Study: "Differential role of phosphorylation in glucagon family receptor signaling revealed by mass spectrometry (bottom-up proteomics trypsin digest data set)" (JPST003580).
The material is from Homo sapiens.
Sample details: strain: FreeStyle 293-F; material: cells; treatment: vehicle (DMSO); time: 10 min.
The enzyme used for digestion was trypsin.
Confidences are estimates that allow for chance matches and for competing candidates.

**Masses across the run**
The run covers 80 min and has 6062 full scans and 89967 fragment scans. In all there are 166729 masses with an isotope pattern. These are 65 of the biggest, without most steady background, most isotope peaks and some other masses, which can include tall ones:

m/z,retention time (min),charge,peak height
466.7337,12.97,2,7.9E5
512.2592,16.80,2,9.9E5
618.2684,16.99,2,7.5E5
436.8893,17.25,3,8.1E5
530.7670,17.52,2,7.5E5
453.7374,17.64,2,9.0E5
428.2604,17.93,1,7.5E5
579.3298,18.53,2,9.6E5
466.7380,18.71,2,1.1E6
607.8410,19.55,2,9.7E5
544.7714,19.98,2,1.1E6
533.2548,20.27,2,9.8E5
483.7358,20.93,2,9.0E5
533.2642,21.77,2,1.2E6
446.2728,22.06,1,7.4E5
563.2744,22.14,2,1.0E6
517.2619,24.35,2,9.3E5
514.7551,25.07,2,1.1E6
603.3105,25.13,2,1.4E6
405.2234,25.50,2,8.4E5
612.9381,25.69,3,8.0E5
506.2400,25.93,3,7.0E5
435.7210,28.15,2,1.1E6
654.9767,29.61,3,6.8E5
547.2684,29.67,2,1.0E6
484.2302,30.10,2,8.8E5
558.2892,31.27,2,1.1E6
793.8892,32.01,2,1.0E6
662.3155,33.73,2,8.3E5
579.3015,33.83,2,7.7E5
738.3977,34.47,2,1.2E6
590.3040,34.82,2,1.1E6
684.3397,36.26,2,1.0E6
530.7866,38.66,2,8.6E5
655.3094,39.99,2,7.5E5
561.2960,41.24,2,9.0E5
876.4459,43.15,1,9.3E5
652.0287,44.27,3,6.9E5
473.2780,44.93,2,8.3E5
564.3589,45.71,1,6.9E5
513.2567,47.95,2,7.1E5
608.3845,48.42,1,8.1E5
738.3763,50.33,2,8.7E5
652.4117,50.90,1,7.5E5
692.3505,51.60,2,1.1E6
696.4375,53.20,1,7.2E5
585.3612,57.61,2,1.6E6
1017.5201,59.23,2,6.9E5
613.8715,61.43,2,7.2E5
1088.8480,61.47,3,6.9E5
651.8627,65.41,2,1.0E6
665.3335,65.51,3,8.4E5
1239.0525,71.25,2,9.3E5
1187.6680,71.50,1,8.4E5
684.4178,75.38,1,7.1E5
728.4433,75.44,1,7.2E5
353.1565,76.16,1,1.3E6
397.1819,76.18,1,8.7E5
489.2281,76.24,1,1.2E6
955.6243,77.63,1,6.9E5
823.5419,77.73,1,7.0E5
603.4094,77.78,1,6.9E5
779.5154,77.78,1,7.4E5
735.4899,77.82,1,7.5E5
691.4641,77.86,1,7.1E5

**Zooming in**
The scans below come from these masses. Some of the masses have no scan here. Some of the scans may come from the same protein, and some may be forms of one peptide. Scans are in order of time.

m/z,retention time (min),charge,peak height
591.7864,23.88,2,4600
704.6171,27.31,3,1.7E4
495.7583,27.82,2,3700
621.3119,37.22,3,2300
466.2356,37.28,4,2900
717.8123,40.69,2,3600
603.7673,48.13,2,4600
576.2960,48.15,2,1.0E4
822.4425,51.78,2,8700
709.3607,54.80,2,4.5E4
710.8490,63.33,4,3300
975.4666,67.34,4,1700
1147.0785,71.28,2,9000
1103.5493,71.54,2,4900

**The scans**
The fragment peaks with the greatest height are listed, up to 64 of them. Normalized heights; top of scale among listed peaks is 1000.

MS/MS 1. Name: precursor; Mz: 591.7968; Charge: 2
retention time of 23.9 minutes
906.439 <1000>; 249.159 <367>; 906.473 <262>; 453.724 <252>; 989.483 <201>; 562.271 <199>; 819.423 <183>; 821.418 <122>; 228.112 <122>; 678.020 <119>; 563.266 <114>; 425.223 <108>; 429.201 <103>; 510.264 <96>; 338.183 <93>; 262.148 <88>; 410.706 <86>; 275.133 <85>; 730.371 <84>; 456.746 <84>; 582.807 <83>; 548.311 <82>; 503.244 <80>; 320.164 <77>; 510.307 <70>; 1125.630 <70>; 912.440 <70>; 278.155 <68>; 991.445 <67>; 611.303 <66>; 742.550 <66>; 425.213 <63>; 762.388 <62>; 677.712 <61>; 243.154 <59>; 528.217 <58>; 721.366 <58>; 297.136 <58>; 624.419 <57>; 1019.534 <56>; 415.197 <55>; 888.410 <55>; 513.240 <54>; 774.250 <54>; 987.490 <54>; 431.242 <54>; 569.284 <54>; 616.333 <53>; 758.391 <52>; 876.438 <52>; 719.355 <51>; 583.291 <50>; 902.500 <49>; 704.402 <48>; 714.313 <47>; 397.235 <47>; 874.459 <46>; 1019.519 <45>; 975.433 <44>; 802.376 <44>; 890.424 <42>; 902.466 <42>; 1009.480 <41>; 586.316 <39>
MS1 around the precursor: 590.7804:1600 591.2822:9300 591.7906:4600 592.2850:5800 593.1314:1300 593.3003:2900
Sequence: YISGSIHYSR
Confidence in the match: high
Fragment annotation:
906.439 <1000> (y8+); 249.159 <367> (a2+); 906.473 <262> (none); 453.724 <252> (y8++); 989.483 <201> (none); 562.271 <199> (y4+); 819.423 <183> (y7+); 821.418 <122> (none); 228.112 <122> (none); 678.020 <119> (none); 563.266 <114> (none); 425.223 <108> (none); 429.201 <103> (none); 510.264 <96> (y9++); 338.183 <93> (y5++); 262.148 <88> (y2+); 410.706 <86> (none); 275.133 <85> (none); 730.371 <84> (none); 456.746 <84> (none); 582.807 <83> (none); 548.311 <82> (none); 503.244 <80> (none); 320.164 <77> (none); 510.307 <70> (none); 1125.630 <70> (none); 912.440 <70> (none); 278.155 <68> (none); 991.445 <67> (none); 611.303 <66> (none); 742.550 <66> (none); 425.213 <63> (y3+); 762.388 <62> (y6+); 677.712 <61> (none); 243.154 <59> (none); 528.217 <58> (none); 721.366 <58> (none); 297.136 <58> (none); 624.419 <57> (none); 1019.534 <56> (y9+); 415.197 <55> (none); 888.410 <55> (none); 513.240 <54> (none); 774.250 <54> (none); 987.490 <54> (none); 431.242 <54> (none); 569.284 <54> (none); 616.333 <53> (none); 758.391 <52> (b7+); 876.438 <52> (none); 719.355 <51> (none); 583.291 <50> (precursor-NH3++); 902.500 <49> (none); 704.402 <48> (none); 714.313 <47> (none); 397.235 <47> (none); 874.459 <46> (none); 1019.519 <45> (none); 975.433 <44> (none); 802.376 <44> (y7-NH3+); 890.424 <42> (none); 902.466 <42> (none); 1009.480 <41> (none); 586.316 <39> (none)

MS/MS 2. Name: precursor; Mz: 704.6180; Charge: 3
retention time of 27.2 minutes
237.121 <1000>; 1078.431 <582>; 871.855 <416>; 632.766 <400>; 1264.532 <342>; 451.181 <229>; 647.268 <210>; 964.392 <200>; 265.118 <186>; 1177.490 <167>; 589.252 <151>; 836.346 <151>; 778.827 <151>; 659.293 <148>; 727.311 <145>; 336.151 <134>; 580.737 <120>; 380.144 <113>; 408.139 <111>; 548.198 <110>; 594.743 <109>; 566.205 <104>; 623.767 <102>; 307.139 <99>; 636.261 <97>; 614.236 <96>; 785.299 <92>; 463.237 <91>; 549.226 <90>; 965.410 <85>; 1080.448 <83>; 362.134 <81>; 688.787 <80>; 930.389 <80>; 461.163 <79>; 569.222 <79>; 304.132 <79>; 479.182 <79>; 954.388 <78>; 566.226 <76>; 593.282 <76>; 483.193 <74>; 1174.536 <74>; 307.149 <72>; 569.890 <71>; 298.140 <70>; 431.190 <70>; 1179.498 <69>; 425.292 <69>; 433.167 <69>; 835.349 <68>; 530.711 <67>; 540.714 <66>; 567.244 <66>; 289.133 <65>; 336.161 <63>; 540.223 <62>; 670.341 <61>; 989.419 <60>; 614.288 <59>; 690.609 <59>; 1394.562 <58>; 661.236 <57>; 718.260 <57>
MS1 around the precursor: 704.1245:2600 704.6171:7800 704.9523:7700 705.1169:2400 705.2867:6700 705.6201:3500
Sequence: TYADYESVNEC[Carbamidomethyl]M[Carbamidomethyl]EGVC[Carbamidomethyl]K
Confidence in the match: very low
Close rivals: TYADYESVNE[Carbamidomethyl]C[Carbamidomethyl]MEGVC[Carbamidomethyl]K, very low; TYADYESVNEC[Carbamidomethyl]ME[Carbamidomethyl]GVC[Carbamidomethyl]K, very low; TYADYE[Carbamidomethyl]SVNEC[Carbamidomethyl]MEGVC[Carbamidomethyl]K, very low
Positional isomers that this scan does not fully resolve.
Fragment annotation for the first candidate:
237.121 <1000> (a2+); 1078.431 <582> (none); 871.855 <416> (none); 632.766 <400> (y10-H2O++); 1264.532 <342> (y10-H2O+); 451.181 <229> (b4+); 647.268 <210> (none); 964.392 <200> (none); 265.118 <186> (b2+); 1177.490 <167> (none); 589.252 <151> (none); 836.346 <151> (none); 778.827 <151> (none); 659.293 <148> (none); 727.311 <145> (none); 336.151 <134> (b3+); 580.737 <120> (none); 380.144 <113> (int(YES)); 408.139 <111> (int(DYE)); 548.198 <110> (none); 594.743 <109> (none); 566.205 <104> (none); 623.767 <102> (none); 307.139 <99> (y2+); 636.261 <97> (none); 614.236 <96> (b5+); 785.299 <92> (none); 463.237 <91> (y4+); 549.226 <90> (none); 965.410 <85> (none); 1080.448 <83> (none); 362.134 <81> (int(YES-H2O)); 688.787 <80> (none); 930.389 <80> (none); 461.163 <79> (none); 569.222 <79> (none); 304.132 <79> (none); 479.182 <79> (none); 954.388 <78> (none); 566.226 <76> (none); 593.282 <76> (none); 483.193 <74> (none); 1174.536 <74> (none); 307.149 <72> (none); 569.890 <71> (none); 298.140 <70> (none); 431.190 <70> (none); 1179.498 <69> (none); 425.292 <69> (none); 433.167 <69> (b4-H2O+); 835.349 <68> (none); 530.711 <67> (none); 540.714 <66> (none); 567.244 <66> (none); 289.133 <65> (y2-H2O+); 336.161 <63> (none); 540.223 <62> (none); 670.341 <61> (none); 989.419 <60> (none); 614.288 <59> (none); 690.609 <59> (none); 1394.562 <58> (none); 661.236 <57> (none); 718.260 <57> (none)

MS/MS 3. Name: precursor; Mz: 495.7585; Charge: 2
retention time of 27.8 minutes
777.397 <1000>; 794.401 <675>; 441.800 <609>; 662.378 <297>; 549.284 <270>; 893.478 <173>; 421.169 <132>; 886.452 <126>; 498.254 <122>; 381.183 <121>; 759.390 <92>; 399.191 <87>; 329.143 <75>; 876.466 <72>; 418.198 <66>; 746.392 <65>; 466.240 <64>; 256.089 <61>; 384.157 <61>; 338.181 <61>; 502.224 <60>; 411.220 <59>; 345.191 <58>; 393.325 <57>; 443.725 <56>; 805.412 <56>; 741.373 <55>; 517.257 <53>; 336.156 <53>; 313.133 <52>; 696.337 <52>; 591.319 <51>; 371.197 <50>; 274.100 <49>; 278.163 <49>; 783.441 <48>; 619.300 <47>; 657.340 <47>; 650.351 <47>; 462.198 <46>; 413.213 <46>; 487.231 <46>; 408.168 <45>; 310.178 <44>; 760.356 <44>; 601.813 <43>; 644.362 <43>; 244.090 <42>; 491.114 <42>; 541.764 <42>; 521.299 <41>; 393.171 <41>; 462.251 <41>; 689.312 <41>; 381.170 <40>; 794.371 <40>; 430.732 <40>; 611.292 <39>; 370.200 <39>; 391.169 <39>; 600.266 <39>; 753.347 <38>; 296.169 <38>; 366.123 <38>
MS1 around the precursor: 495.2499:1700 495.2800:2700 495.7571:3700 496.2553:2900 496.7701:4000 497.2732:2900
Sequence: NVDLSTVDK
Confidence in the match: high
Fragment annotation:
777.397 <1000> (y7+); 794.401 <675> (none); 441.800 <609> (none); 662.378 <297> (y6+); 549.284 <270> (y5+); 893.478 <173> (none); 421.169 <132> (none); 886.452 <126> (none); 498.254 <122> (none); 381.183 <121> (none); 759.390 <92> (y7-H2O+); 399.191 <87> (none); 329.143 <75> (b3+); 876.466 <72> (y8+); 418.198 <66> (none); 746.392 <65> (none); 466.240 <64> (none); 256.089 <61> (none); 384.157 <61> (none); 338.181 <61> (none); 502.224 <60> (none); 411.220 <59> (none); 345.191 <58> (none); 393.325 <57> (none); 443.725 <56> (none); 805.412 <56> (none); 741.373 <55> (none); 517.257 <53> (none); 336.156 <53> (none); 313.133 <52> (none); 696.337 <52> (none); 591.319 <51> (none); 371.197 <50> (none); 274.100 <49> (none); 278.163 <49> (none); 783.441 <48> (none); 619.300 <47> (none); 657.340 <47> (none); 650.351 <47> (none); 462.198 <46> (none); 413.213 <46> (none); 487.231 <46> (none); 408.168 <45> (none); 310.178 <44> (none); 760.356 <44> (none); 601.813 <43> (none); 644.362 <43> (y6-H2O+); 244.090 <42> (none); 491.114 <42> (none); 541.764 <42> (none); 521.299 <41> (none); 393.171 <41> (none); 462.251 <41> (y4+); 689.312 <41> (none); 381.170 <40> (none); 794.371 <40> (none); 430.732 <40> (none); 611.292 <39> (none); 370.200 <39> (none); 391.169 <39> (none); 600.266 <39> (none); 753.347 <38> (none); 296.169 <38> (none); 366.123 <38> (none)

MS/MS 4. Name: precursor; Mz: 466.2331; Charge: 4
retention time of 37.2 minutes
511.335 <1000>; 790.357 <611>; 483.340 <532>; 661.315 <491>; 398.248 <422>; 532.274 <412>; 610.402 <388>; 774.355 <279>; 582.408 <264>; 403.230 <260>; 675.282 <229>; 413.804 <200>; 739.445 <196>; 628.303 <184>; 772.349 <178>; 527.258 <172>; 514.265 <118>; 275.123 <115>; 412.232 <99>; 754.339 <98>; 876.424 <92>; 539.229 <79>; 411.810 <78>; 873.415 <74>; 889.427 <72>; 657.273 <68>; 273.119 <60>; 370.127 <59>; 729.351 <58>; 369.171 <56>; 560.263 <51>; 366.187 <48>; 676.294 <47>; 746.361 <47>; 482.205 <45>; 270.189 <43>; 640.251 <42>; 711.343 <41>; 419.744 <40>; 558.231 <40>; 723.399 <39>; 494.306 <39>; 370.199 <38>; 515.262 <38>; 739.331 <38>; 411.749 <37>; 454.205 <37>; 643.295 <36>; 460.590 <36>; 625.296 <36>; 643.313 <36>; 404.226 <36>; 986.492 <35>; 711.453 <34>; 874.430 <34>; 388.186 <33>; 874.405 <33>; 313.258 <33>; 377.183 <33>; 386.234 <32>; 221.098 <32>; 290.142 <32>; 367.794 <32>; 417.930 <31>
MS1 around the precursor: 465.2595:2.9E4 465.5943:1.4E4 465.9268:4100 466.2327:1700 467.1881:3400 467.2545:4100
Sequence: HHLGDDVVLFTTDGAHK
Confidence in the match: high
Fragment annotation:
511.335 <1000> (none); 790.357 <611> (none); 483.340 <532> (none); 661.315 <491> (none); 398.248 <422> (none); 532.274 <412> (none); 610.402 <388> (none); 774.355 <279> (b7+); 582.408 <264> (none); 403.230 <260> (none); 675.282 <229> (b6+); 413.804 <200> (none); 739.445 <196> (none); 628.303 <184> (y6+); 772.349 <178> (none); 527.258 <172> (y5+); 514.265 <118> (none); 275.123 <115> (b2+); 412.232 <99> (y4+); 754.339 <98> (none); 876.424 <92> (y8+); 539.229 <79> (none); 411.810 <78> (none); 873.415 <74> (b8+); 889.427 <72> (none); 657.273 <68> (b6-H2O+); 273.119 <60> (none); 370.127 <59> (none); 729.351 <58> (y7+); 369.171 <56> (none); 560.263 <51> (b5+); 366.187 <48> (none); 676.294 <47> (none); 746.361 <47> (a7+); 482.205 <45> (none); 270.189 <43> (none); 640.251 <42> (none); 711.343 <41> (y7-H2O+); 419.744 <40> (none); 558.231 <40> (none); 723.399 <39> (none); 494.306 <39> (none); 370.199 <38> (b3-H2O+); 515.262 <38> (none); 739.331 <38> (none); 411.749 <37> (none); 454.205 <37> (none); 643.295 <36> (none); 460.590 <36> (none); 625.296 <36> (none); 643.313 <36> (y12-NH3++); 404.226 <36> (none); 986.492 <35> (b9+); 711.453 <34> (none); 874.430 <34> (none); 388.186 <33> (none); 874.405 <33> (none); 313.258 <33> (none); 377.183 <33> (none); 386.234 <32> (none); 221.098 <32> (none); 290.142 <32> (none); 367.794 <32> (none); 417.930 <31> (none)

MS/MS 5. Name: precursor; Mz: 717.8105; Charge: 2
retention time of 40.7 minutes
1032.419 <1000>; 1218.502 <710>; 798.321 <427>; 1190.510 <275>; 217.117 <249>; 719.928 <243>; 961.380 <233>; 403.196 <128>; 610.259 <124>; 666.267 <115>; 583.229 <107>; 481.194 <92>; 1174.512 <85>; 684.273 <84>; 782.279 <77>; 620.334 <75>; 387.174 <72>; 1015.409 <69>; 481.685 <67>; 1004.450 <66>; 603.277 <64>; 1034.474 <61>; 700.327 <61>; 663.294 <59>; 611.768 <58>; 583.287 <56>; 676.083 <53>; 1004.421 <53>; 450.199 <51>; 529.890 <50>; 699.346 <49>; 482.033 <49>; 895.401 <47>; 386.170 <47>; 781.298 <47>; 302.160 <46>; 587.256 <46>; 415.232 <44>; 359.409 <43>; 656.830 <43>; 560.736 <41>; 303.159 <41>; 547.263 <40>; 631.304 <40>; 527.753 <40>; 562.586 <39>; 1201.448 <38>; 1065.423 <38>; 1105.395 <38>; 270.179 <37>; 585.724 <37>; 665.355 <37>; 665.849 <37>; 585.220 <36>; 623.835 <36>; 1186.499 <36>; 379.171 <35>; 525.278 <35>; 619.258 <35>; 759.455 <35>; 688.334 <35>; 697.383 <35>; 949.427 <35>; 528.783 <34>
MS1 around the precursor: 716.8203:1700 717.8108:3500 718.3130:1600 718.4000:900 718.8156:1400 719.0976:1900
Sequence: HLC[Carbamidomethyl]GDTNYAWPT
Confidence in the match: high
Fragment annotation:
1032.419 <1000> (b9+); 1218.502 <710> (b10+); 798.321 <427> (b7+); 1190.510 <275> (none); 217.117 <249> (y2+); 719.928 <243> (none); 961.380 <233> (b8+); 403.196 <128> (y3+); 610.259 <124> (none); 666.267 <115> (b6-H2O+); 583.229 <107> (b5+); 481.194 <92> (b8++); 1174.512 <85> (none); 684.273 <84> (b6+); 782.279 <77> (none); 620.334 <75> (none); 387.174 <72> (none); 1015.409 <69> (none); 481.685 <67> (none); 1004.450 <66> (none); 603.277 <64> (none); 1034.474 <61> (none); 700.327 <61> (none); 663.294 <59> (none); 611.768 <58> (none); 583.287 <56> (none); 676.083 <53> (none); 1004.421 <53> (a9+); 450.199 <51> (int(TNYA)); 529.890 <50> (none); 699.346 <49> (none); 482.033 <49> (none); 895.401 <47> (none); 386.170 <47> (none); 781.298 <47> (b7-NH3+); 302.160 <46> (none); 587.256 <46> (none); 415.232 <44> (none); 359.409 <43> (none); 656.830 <43> (none); 560.736 <41> (none); 303.159 <41> (none); 547.263 <40> (none); 631.304 <40> (none); 527.753 <40> (none); 562.586 <39> (none); 1201.448 <38> (none); 1065.423 <38> (none); 1105.395 <38> (none); 270.179 <37> (none); 585.724 <37> (none); 665.355 <37> (none); 665.849 <37> (none); 585.220 <36> (none); 623.835 <36> (none); 1186.499 <36> (none); 379.171 <35> (none); 525.278 <35> (none); 619.258 <35> (none); 759.455 <35> (none); 688.334 <35> (none); 697.383 <35> (none); 949.427 <35> (none); 528.783 <34> (none)

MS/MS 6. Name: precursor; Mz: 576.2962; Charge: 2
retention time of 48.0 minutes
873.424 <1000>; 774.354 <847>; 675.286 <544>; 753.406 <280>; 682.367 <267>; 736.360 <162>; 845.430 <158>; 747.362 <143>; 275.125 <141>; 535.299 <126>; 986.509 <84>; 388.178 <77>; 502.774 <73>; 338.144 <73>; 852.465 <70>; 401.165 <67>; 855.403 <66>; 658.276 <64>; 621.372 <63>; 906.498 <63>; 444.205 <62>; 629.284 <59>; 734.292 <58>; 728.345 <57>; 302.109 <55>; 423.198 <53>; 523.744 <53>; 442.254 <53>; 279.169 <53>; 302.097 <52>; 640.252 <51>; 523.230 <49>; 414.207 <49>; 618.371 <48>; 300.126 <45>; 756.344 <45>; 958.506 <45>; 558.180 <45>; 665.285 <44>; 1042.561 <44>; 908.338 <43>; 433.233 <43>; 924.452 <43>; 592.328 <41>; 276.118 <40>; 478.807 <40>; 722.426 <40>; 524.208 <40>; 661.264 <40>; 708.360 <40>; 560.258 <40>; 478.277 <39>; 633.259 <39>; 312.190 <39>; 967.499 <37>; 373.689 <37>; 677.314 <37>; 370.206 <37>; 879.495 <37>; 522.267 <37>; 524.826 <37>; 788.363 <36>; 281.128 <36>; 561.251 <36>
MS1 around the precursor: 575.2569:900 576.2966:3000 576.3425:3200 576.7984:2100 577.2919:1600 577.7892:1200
Against scan 4, the neutral mass is about 710.33 Da lighter. The peaks in common include that scan's b2+, b5+, b6+, b7+, b8+ and b9+.
Sequence: HHLGDDVVLF
Confidence in the match: high
Fragment annotation:
873.424 <1000> (b8+); 774.354 <847> (b7+); 675.286 <544> (b6+); 753.406 <280> (none); 682.367 <267> (none); 736.360 <162> (none); 845.430 <158> (a8+); 747.362 <143> (none); 275.125 <141> (b2+); 535.299 <126> (none); 986.509 <84> (b9+); 388.178 <77> (none); 502.774 <73> (none); 338.144 <73> (b6++); 852.465 <70> (none); 401.165 <67> (int(LGDD)); 855.403 <66> (b8-H2O+); 658.276 <64> (none); 621.372 <63> (none); 906.498 <63> (none); 444.205 <62> (none); 629.284 <59> (none); 734.292 <58> (none); 728.345 <57> (none); 302.109 <55> (none); 423.198 <53> (int(HLGD)); 523.744 <53> (none); 442.254 <53> (none); 279.169 <53> (y2+); 302.097 <52> (none); 640.252 <51> (none); 523.230 <49> (none); 414.207 <49> (none); 618.371 <48> (none); 300.126 <45> (none); 756.344 <45> (b7-H2O+); 958.506 <45> (a9+); 558.180 <45> (none); 665.285 <44> (none); 1042.561 <44> (none); 908.338 <43> (none); 433.233 <43> (none); 924.452 <43> (none); 592.328 <41> (y5+); 276.118 <40> (none); 478.807 <40> (none); 722.426 <40> (none); 524.208 <40> (none); 661.264 <40> (none); 708.360 <40> (none); 560.258 <40> (b5+); 478.277 <39> (none); 633.259 <39> (none); 312.190 <39> (none); 967.499 <37> (none); 373.689 <37> (none); 677.314 <37> (none); 370.206 <37> (none); 879.495 <37> (none); 522.267 <37> (none); 524.826 <37> (none); 788.363 <36> (none); 281.128 <36> (none); 561.251 <36> (none)

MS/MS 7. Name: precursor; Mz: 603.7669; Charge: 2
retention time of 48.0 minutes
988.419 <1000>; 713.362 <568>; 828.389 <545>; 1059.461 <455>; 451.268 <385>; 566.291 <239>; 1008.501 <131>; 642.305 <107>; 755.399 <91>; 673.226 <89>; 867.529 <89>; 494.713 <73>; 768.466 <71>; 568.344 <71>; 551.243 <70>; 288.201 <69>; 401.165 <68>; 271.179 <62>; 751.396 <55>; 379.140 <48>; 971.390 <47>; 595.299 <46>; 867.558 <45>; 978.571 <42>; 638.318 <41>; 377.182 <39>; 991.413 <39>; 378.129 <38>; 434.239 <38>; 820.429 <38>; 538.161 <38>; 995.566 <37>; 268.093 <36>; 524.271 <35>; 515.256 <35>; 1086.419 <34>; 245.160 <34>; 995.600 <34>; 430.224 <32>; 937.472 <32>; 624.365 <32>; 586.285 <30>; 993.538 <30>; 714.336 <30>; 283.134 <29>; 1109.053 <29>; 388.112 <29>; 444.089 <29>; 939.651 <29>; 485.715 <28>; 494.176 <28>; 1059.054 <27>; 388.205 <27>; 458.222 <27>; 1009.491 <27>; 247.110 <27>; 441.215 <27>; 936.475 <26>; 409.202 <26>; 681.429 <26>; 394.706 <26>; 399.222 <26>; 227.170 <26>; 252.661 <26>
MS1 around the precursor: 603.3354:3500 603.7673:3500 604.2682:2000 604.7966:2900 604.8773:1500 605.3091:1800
Sequence: FAC[Carbamidomethyl]DFDYLR
Confidence in the match: high
Fragment annotation:
988.419 <1000> (y7+); 713.362 <568> (y5+); 828.389 <545> (y6+); 1059.461 <455> (y8+); 451.268 <385> (y3+); 566.291 <239> (y4+); 1008.501 <131> (none); 642.305 <107> (none); 755.399 <91> (none); 673.226 <89> (none); 867.529 <89> (none); 494.713 <73> (y7++); 768.466 <71> (none); 568.344 <71> (none); 551.243 <70> (none); 288.201 <69> (y2+); 401.165 <68> (none); 271.179 <62> (y2-NH3+); 751.396 <55> (none); 379.140 <48> (b3+); 971.390 <47> (y7-NH3+); 595.299 <46> (none); 867.558 <45> (none); 978.571 <42> (none); 638.318 <41> (none); 377.182 <39> (none); 991.413 <39> (none); 378.129 <38> (int(DFD)); 434.239 <38> (y3-NH3+); 820.429 <38> (none); 538.161 <38> (int(C[Carbamidomethyl]DFD)); 995.566 <37> (none); 268.093 <36> (none); 524.271 <35> (none); 515.256 <35> (none); 1086.419 <34> (none); 245.160 <34> (none); 995.600 <34> (none); 430.224 <32> (none); 937.472 <32> (none); 624.365 <32> (none); 586.285 <30> (none); 993.538 <30> (none); 714.336 <30> (none); 283.134 <29> (none); 1109.053 <29> (none); 388.112 <29> (none); 444.089 <29> (none); 939.651 <29> (none); 485.715 <28> (y7-H2O++); 494.176 <28> (b4+); 1059.054 <27> (none); 388.205 <27> (none); 458.222 <27> (none); 1009.491 <27> (none); 247.110 <27> (none); 441.215 <27> (none); 936.475 <26> (none); 409.202 <26> (none); 681.429 <26> (none); 394.706 <26> (none); 399.222 <26> (none); 227.170 <26> (none); 252.661 <26> (none)

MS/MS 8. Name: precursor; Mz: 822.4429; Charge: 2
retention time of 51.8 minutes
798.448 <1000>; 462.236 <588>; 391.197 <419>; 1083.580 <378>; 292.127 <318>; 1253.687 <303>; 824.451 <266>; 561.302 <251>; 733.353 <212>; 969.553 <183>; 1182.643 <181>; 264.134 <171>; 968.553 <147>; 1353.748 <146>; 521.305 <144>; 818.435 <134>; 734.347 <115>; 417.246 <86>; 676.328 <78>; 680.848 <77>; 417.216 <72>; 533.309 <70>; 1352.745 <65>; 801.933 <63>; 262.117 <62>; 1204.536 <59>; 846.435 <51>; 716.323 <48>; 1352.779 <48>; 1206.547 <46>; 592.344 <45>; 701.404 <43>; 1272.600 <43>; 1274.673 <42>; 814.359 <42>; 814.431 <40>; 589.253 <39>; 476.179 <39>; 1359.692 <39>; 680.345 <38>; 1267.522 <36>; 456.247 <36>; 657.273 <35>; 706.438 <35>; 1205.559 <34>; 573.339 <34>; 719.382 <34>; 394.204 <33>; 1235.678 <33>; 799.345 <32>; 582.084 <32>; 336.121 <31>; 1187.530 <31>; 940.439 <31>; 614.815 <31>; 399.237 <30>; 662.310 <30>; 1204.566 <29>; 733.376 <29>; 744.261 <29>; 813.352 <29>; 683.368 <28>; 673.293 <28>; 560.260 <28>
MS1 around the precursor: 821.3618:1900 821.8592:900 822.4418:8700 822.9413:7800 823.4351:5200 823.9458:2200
Sequence: [Carbamidomethyl]-AYVAVDGIPQGVLER
Confidence in the match: medium
Fragment annotation:
798.448 <1000> (y7+); 462.236 <588> (b4+); 391.197 <419> (b3+); 1083.580 <378> (y10+); 292.127 <318> (b2+); 1253.687 <303> (y12+); 824.451 <266> (none); 561.302 <251> (b5+); 733.353 <212> (b7+); 969.553 <183> (none); 1182.643 <181> (y11+); 264.134 <171> (a2+); 968.553 <147> (y9+); 1353.748 <146> (none); 521.305 <144> (none); 818.435 <134> (none); 734.347 <115> (none); 417.246 <86> (y3+); 676.328 <78> (b6+); 680.848 <77> (none); 417.216 <72> (none); 533.309 <70> (a5+); 1352.745 <65> (y13+); 801.933 <63> (none); 262.117 <62> (none); 1204.536 <59> (none); 846.435 <51> (b8+); 716.323 <48> (none); 1352.779 <48> (none); 1206.547 <46> (none); 592.344 <45> (none); 701.404 <43> (y6+); 1272.600 <43> (none); 1274.673 <42> (none); 814.359 <42> (none); 814.431 <40> (none); 589.253 <39> (none); 476.179 <39> (none); 1359.692 <39> (none); 680.345 <38> (none); 1267.522 <36> (none); 456.247 <36> (none); 657.273 <35> (none); 706.438 <35> (none); 1205.559 <34> (none); 573.339 <34> (y5+); 719.382 <34> (none); 394.204 <33> (none); 1235.678 <33> (y12-H2O+); 799.345 <32> (none); 582.084 <32> (none); 336.121 <31> (none); 1187.530 <31> (none); 940.439 <31> (none); 614.815 <31> (none); 399.237 <30> (y3-H2O+); 662.310 <30> (none); 1204.566 <29> (none); 733.376 <29> (none); 744.261 <29> (none); 813.352 <29> (none); 683.368 <28> (none); 673.293 <28> (none); 560.260 <28> (none)

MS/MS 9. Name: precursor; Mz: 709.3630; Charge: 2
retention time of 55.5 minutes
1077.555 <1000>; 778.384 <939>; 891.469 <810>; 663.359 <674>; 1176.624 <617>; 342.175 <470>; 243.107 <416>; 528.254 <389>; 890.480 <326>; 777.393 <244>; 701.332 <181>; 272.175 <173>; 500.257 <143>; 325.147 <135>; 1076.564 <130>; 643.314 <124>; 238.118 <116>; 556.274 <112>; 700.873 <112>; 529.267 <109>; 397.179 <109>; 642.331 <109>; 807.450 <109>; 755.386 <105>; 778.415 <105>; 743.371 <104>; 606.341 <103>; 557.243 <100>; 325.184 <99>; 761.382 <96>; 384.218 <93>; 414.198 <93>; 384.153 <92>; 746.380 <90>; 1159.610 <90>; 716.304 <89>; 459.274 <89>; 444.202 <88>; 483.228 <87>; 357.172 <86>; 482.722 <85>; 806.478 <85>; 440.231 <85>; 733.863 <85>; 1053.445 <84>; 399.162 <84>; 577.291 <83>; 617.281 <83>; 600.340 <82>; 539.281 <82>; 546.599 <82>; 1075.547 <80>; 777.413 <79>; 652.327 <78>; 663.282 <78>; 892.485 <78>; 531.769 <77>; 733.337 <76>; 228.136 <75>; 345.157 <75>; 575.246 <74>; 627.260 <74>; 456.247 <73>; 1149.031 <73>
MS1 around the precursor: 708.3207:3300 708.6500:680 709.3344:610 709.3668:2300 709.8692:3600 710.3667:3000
Sequence: [Carbamidomethyl]-GQVWINGFNLGR
Confidence in the match: low
Fragment annotation:
1077.555 <1000> (none); 778.384 <939> (none); 891.469 <810> (none); 663.359 <674> (y6+); 1176.624 <617> (none); 342.175 <470> (b3+); 243.107 <416> (b2+); 528.254 <389> (b4+); 890.480 <326> (y8+); 777.393 <244> (y7+); 701.332 <181> (none); 272.175 <173> (none); 500.257 <143> (a4+); 325.147 <135> (b3-NH3+); 1076.564 <130> (y9+); 643.314 <124> (none); 238.118 <116> (none); 556.274 <112> (none); 700.873 <112> (none); 529.267 <109> (none); 397.179 <109> (none); 642.331 <109> (none); 807.450 <109> (none); 755.386 <105> (b6+); 778.415 <105> (none); 743.371 <104> (none); 606.341 <103> (y5+); 557.243 <100> (none); 325.184 <99> (none); 761.382 <96> (none); 384.218 <93> (none); 414.198 <93> (none); 384.153 <92> (none); 746.380 <90> (none); 1159.610 <90> (none); 716.304 <89> (none); 459.274 <89> (y4+); 444.202 <88> (none); 483.228 <87> (none); 357.172 <86> (none); 482.722 <85> (none); 806.478 <85> (none); 440.231 <85> (none); 733.863 <85> (none); 1053.445 <84> (none); 399.162 <84> (none); 577.291 <83> (none); 617.281 <83> (none); 600.340 <82> (none); 539.281 <82> (none); 546.599 <82> (none); 1075.547 <80> (none); 777.413 <79> (none); 652.327 <78> (none); 663.282 <78> (none); 892.485 <78> (none); 531.769 <77> (none); 733.337 <76> (none); 228.136 <75> (none); 345.157 <75> (none); 575.246 <74> (none); 627.260 <74> (none); 456.247 <73> (none); 1149.031 <73> (none)

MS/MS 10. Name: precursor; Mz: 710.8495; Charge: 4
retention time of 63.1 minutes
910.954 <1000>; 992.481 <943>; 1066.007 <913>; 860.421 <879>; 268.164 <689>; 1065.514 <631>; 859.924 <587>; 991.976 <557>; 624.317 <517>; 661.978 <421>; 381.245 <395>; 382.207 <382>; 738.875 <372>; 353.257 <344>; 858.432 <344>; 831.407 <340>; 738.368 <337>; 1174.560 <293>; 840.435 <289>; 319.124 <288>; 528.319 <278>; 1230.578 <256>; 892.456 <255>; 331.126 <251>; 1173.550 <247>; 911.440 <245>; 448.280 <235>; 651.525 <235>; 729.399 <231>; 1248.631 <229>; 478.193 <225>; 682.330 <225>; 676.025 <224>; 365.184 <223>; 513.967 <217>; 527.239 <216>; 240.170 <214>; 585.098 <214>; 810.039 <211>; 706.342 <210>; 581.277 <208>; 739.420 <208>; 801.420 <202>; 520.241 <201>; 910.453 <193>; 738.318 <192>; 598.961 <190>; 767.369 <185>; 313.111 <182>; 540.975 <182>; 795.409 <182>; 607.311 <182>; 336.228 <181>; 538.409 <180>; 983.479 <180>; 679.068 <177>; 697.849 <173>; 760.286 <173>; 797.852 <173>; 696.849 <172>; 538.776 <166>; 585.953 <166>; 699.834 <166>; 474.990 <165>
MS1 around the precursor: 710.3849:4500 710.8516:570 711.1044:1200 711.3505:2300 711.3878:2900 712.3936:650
Sequence: GPLINSEFYTGWLDHWGQPH[Carbamidomethyl]STIK
Confidence in the match: medium
Close rivals: GPLINSEFYTGWLDH[Carbamidomethyl]WGQPHSTIK, very low
Positional isomers that this scan does not fully resolve.
Fragment annotation for the first candidate:
910.954 <1000> (none); 992.481 <943> (y16++ isotope); 1066.007 <913> (y17++ isotope); 860.421 <879> (y14++ isotope); 268.164 <689> (b3+); 1065.514 <631> (y17++); 859.924 <587> (y14++); 991.976 <557> (y16++); 624.317 <517> (y10++); 661.978 <421> (none); 381.245 <395> (b4+); 382.207 <382> (none); 738.875 <372> (y12++ isotope); 353.257 <344> (a4+); 858.432 <344> (b8+); 831.407 <340> (y13++); 738.368 <337> (y12++); 1174.560 <293> (none); 840.435 <289> (b8-H2O+); 319.124 <288> (none); 528.319 <278> (none); 1230.578 <256> (y20++); 892.456 <255> (none); 331.126 <251> (int(NSE)); 1173.550 <247> (y19++); 911.440 <245> (none); 448.280 <235> (y4+); 651.525 <235> (none); 729.399 <231> (none); 1248.631 <229> (none); 478.193 <225> (int(NSEF)); 682.330 <225> (none); 676.025 <224> (none); 365.184 <223> (none); 513.967 <217> (none); 527.239 <216> (none); 240.170 <214> (a3+); 585.098 <214> (none); 810.039 <211> (none); 706.342 <210> (precursor-H2O++++); 581.277 <208> (none); 739.420 <208> (y6+); 801.420 <202> (none); 520.241 <201> (none); 910.453 <193> (y15++); 738.318 <192> (none); 598.961 <190> (none); 767.369 <185> (none); 313.111 <182> (int(NSE-H2O)); 540.975 <182> (none); 795.409 <182> (none); 607.311 <182> (y15+++); 336.228 <181> (none); 538.409 <180> (none); 983.479 <180> (y16-NH3++); 679.068 <177> (none); 697.849 <173> (none); 760.286 <173> (none); 797.852 <173> (none); 696.849 <172> (none); 538.776 <166> (none); 585.953 <166> (none); 699.834 <166> (none); 474.990 <165> (none)

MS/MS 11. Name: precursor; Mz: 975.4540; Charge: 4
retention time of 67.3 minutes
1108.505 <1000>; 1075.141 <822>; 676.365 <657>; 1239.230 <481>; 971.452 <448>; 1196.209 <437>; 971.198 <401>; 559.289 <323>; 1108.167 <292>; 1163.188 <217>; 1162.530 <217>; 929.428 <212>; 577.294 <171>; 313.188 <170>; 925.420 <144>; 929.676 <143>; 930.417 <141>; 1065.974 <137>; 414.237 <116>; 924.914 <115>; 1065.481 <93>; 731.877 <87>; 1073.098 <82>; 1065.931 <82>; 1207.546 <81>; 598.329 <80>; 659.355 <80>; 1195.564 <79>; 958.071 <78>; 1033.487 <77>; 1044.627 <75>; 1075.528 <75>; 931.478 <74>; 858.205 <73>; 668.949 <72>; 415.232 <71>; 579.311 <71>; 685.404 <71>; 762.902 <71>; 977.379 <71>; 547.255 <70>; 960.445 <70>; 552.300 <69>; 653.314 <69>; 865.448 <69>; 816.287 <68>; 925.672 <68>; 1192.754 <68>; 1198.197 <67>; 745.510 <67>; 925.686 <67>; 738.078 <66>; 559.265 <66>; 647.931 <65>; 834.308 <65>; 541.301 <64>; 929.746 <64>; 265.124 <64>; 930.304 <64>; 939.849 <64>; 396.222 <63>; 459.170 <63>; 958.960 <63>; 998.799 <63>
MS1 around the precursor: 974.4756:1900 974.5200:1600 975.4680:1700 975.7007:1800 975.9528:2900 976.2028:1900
Sequence: AIQTYVPWNFHEPWPGQYQFSEDHDVEYFLR
Confidence in the match: low
Fragment annotation:
1108.505 <1000> (y26+++ isotope); 1075.141 <822> (y25+++); 676.365 <657> (b6+); 1239.230 <481> (none); 971.452 <448> (precursor-NH3++++ isotope); 1196.209 <437> (y28+++); 971.198 <401> (precursor-NH3++++); 559.289 <323> (b5-H2O+); 1108.167 <292> (y26+++); 1163.188 <217> (none); 1162.530 <217> (y27+++); 929.428 <212> (y29++++); 577.294 <171> (b5+); 313.188 <170> (b3+); 925.420 <144> (b15-NH3++); 929.676 <143> (y29++++ isotope); 930.417 <141> (none); 1065.974 <137> (y17++ isotope); 414.237 <116> (b4+); 924.914 <115> (none); 1065.481 <93> (y17++); 731.877 <87> (none); 1073.098 <82> (none); 1065.931 <82> (none); 1207.546 <81> (none); 598.329 <80> (y4+); 659.355 <80> (none); 1195.564 <79> (none); 958.071 <78> (none); 1033.487 <77> (none); 1044.627 <75> (none); 1075.528 <75> (none); 931.478 <74> (none); 858.205 <73> (none); 668.949 <72> (none); 415.232 <71> (none); 579.311 <71> (none); 685.404 <71> (none); 762.902 <71> (none); 977.379 <71> (none); 547.255 <70> (none); 960.445 <70> (none); 552.300 <69> (none); 653.314 <69> (none); 865.448 <69> (none); 816.287 <68> (none); 925.672 <68> (none); 1192.754 <68> (none); 1198.197 <67> (none); 745.510 <67> (none); 925.686 <67> (none); 738.078 <66> (none); 559.265 <66> (none); 647.931 <65> (none); 834.308 <65> (none); 541.301 <64> (none); 929.746 <64> (none); 265.124 <64> (none); 930.304 <64> (none); 939.849 <64> (none); 396.222 <63> (b4-H2O+); 459.170 <63> (none); 958.960 <63> (none); 998.799 <63> (none)

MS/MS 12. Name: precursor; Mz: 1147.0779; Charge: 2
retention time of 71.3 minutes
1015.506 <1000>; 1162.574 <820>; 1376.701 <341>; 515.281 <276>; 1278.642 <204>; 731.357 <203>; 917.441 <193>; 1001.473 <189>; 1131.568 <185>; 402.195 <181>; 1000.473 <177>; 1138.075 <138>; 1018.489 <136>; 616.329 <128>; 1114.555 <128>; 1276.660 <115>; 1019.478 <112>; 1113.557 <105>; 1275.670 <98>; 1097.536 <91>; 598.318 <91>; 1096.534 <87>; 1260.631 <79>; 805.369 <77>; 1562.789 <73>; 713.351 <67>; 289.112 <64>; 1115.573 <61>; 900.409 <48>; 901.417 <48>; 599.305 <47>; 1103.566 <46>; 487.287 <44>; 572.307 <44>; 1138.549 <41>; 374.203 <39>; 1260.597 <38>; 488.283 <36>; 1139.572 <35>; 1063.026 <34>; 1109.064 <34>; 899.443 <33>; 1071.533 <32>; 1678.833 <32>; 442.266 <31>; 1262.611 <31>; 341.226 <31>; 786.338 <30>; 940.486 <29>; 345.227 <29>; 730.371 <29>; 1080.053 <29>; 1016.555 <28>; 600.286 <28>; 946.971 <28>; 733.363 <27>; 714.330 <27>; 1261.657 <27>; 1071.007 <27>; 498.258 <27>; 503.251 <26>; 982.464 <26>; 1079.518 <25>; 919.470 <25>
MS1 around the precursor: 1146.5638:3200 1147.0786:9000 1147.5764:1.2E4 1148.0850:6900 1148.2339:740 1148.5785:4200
Sequence: SSNILTDWTIFPLDTEDAVR
Confidence in the match: high
Fragment annotation:
1015.506 <1000> (y9+); 1162.574 <820> (y10+); 1376.701 <341> (y12+); 515.281 <276> (b5+); 1278.642 <204> (b11+); 731.357 <203> (b7+); 917.441 <193> (b8+); 1001.473 <189> (b9-NH3+); 1131.568 <185> (b10+); 402.195 <181> (b4+); 1000.473 <177> (b9-H2O+); 1138.075 <138> (precursor-H2O++); 1018.489 <136> (b9+); 616.329 <128> (b6+); 1114.555 <128> (b10-NH3+); 1276.660 <115> (none); 1019.478 <112> (none); 1113.557 <105> (b10-H2O+); 1275.670 <98> (y11+); 1097.536 <91> (none); 598.318 <91> (b6-H2O+); 1096.534 <87> (none); 1260.631 <79> (b11-H2O+); 805.369 <77> (y7+); 1562.789 <73> (y13+); 713.351 <67> (b7-H2O+); 289.112 <64> (b3+); 1115.573 <61> (none); 900.409 <48> (b8-NH3+); 901.417 <48> (y8-NH3+); 599.305 <47> (b6-NH3+); 1103.566 <46> (y19++); 487.287 <44> (a5+); 572.307 <44> (none); 1138.549 <41> (precursor-NH3++); 374.203 <39> (a4+); 1260.597 <38> (none); 488.283 <36> (none); 1139.572 <35> (none); 1063.026 <34> (none); 1109.064 <34> (none); 899.443 <33> (b8-H2O+); 1071.533 <32> (none); 1678.833 <32> (none); 442.266 <31> (int(NILT)); 1262.611 <31> (none); 341.226 <31> (none); 786.338 <30> (none); 940.486 <29> (none); 345.227 <29> (y3+); 730.371 <29> (none); 1080.053 <29> (none); 1016.555 <28> (none); 600.286 <28> (none); 946.971 <28> (none); 733.363 <27> (none); 714.330 <27> (b7-NH3+); 1261.657 <27> (none); 1071.007 <27> (none); 498.258 <27> (b5-NH3+); 503.251 <26> (none); 982.464 <26> (none); 1079.518 <25> (none); 919.470 <25> (none)

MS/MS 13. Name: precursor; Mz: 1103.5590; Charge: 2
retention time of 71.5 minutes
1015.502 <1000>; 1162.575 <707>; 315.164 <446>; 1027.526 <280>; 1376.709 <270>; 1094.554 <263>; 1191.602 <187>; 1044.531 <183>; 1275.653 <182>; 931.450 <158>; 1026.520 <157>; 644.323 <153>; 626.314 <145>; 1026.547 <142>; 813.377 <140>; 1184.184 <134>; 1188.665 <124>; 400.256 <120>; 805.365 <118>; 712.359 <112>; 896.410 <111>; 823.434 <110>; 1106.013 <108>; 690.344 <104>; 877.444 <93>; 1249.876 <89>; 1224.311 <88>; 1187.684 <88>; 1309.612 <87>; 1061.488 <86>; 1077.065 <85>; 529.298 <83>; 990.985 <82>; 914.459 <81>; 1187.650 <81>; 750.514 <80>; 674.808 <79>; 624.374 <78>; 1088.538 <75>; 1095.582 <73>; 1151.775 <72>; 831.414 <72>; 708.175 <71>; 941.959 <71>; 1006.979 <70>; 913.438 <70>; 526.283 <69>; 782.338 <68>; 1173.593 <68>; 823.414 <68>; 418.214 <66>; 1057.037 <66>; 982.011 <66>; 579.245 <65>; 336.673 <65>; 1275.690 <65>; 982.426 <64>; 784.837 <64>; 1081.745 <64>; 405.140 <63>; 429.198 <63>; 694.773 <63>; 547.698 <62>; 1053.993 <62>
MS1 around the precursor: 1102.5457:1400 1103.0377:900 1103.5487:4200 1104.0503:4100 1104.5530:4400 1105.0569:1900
Compared with scan 12, this peptide measures about 87.04 Da lighter. Recurring here: that scan's y7+, y9+, y10+, y11+ and y12+. Shifted by that mass: that scan's b4+ to 315.16 (b3+ here), b6+ to 529.30 (b5+ here), b7+ to 644.32 (b6+ here), b9+ to 931.45 (b8+ here), b10+ to 1044.53 (b9+ here).
Sequence: SNILTDWTIFPLDTEDAVR
Confidence in the match: high
Fragment annotation:
1015.502 <1000> (y9+); 1162.575 <707> (y10+); 315.164 <446> (b3+); 1027.526 <280> (none); 1376.709 <270> (y12+); 1094.554 <263> (precursor-H2O++); 1191.602 <187> (b10+); 1044.531 <183> (b9+); 1275.653 <182> (y11+); 931.450 <158> (b8+); 1026.520 <157> (b9-H2O+); 644.323 <153> (b6+); 626.314 <145> (b6-H2O+); 1026.547 <142> (none); 813.377 <140> (b7-NH3+); 1184.184 <134> (none); 1188.665 <124> (none); 400.256 <120> (none); 805.365 <118> (y7+); 712.359 <112> (none); 896.410 <111> (none); 823.434 <110> (none); 1106.013 <108> (none); 690.344 <104> (y6+); 877.444 <93> (none); 1249.876 <89> (none); 1224.311 <88> (none); 1187.684 <88> (none); 1309.612 <87> (none); 1061.488 <86> (none); 1077.065 <85> (none); 529.298 <83> (b5+); 990.985 <82> (none); 914.459 <81> (none); 1187.650 <81> (none); 750.514 <80> (none); 674.808 <79> (none); 624.374 <78> (none); 1088.538 <75> (none); 1095.582 <73> (none); 1151.775 <72> (none); 831.414 <72> (none); 708.175 <71> (none); 941.959 <71> (none); 1006.979 <70> (none); 913.438 <70> (b8-H2O+); 526.283 <69> (none); 782.338 <68> (none); 1173.593 <68> (b10-H2O+); 823.414 <68> (none); 418.214 <66> (none); 1057.037 <66> (none); 982.011 <66> (none); 579.245 <65> (none); 336.673 <65> (none); 1275.690 <65> (none); 982.426 <64> (none); 784.837 <64> (none); 1081.745 <64> (none); 405.140 <63> (none); 429.198 <63> (none); 694.773 <63> (none); 547.698 <62> (none); 1053.993 <62> (none)

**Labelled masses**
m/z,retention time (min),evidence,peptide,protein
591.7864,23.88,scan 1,YISGSIHYSR,GLB1
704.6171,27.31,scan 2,TYADYESVNEC[Carbamidomethyl]M[Carbamidomethyl]EGVC[Carbamidomethyl]K (only a guess),"ERH, if the peptide is right"
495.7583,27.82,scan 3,NVDLSTVDK,RPN2
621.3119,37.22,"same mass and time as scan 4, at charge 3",HHLGDDVVLFTTDGAHK,GLB1
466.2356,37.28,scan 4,HHLGDDVVLFTTDGAHK,GLB1
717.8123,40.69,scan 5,HLC[Carbamidomethyl]GDTNYAWPT,PCCB
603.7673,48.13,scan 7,FAC[Carbamidomethyl]DFDYLR,GLB1
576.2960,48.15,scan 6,HHLGDDVVLF,GLB1
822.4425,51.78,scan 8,[Carbamidomethyl]-AYVAVDGIPQGVLER (uncertain),"GLB1, if the peptide is right"
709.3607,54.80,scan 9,[Carbamidomethyl]-GQVWINGFNLGR (only a guess),"GLB1 (or a close relative), if the peptide is right"
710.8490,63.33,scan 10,GPLINSEFYTGWLDHWGQPH[Carbamidomethyl]STIK (uncertain),"GLB1, if the peptide is right"
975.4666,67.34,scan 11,AIQTYVPWNFHEPWPGQYQFSEDHDVEYFLR (uncertain),"GLB1, if the peptide is right"
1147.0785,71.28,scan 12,SSNILTDWTIFPLDTEDAVR,GLB1
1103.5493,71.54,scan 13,SNILTDWTIFPLDTEDAVR,GLB1

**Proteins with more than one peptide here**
- Scans 1, 4, 6, 7, 12 and 13: 6 peptides of Beta-galactosidase (GLB1, P16278). These scans cover residues 50-59, 193-201, 209-225 and 502-521 of its 677 residues. Scans 8, 9, 10 and 11 may belong here too.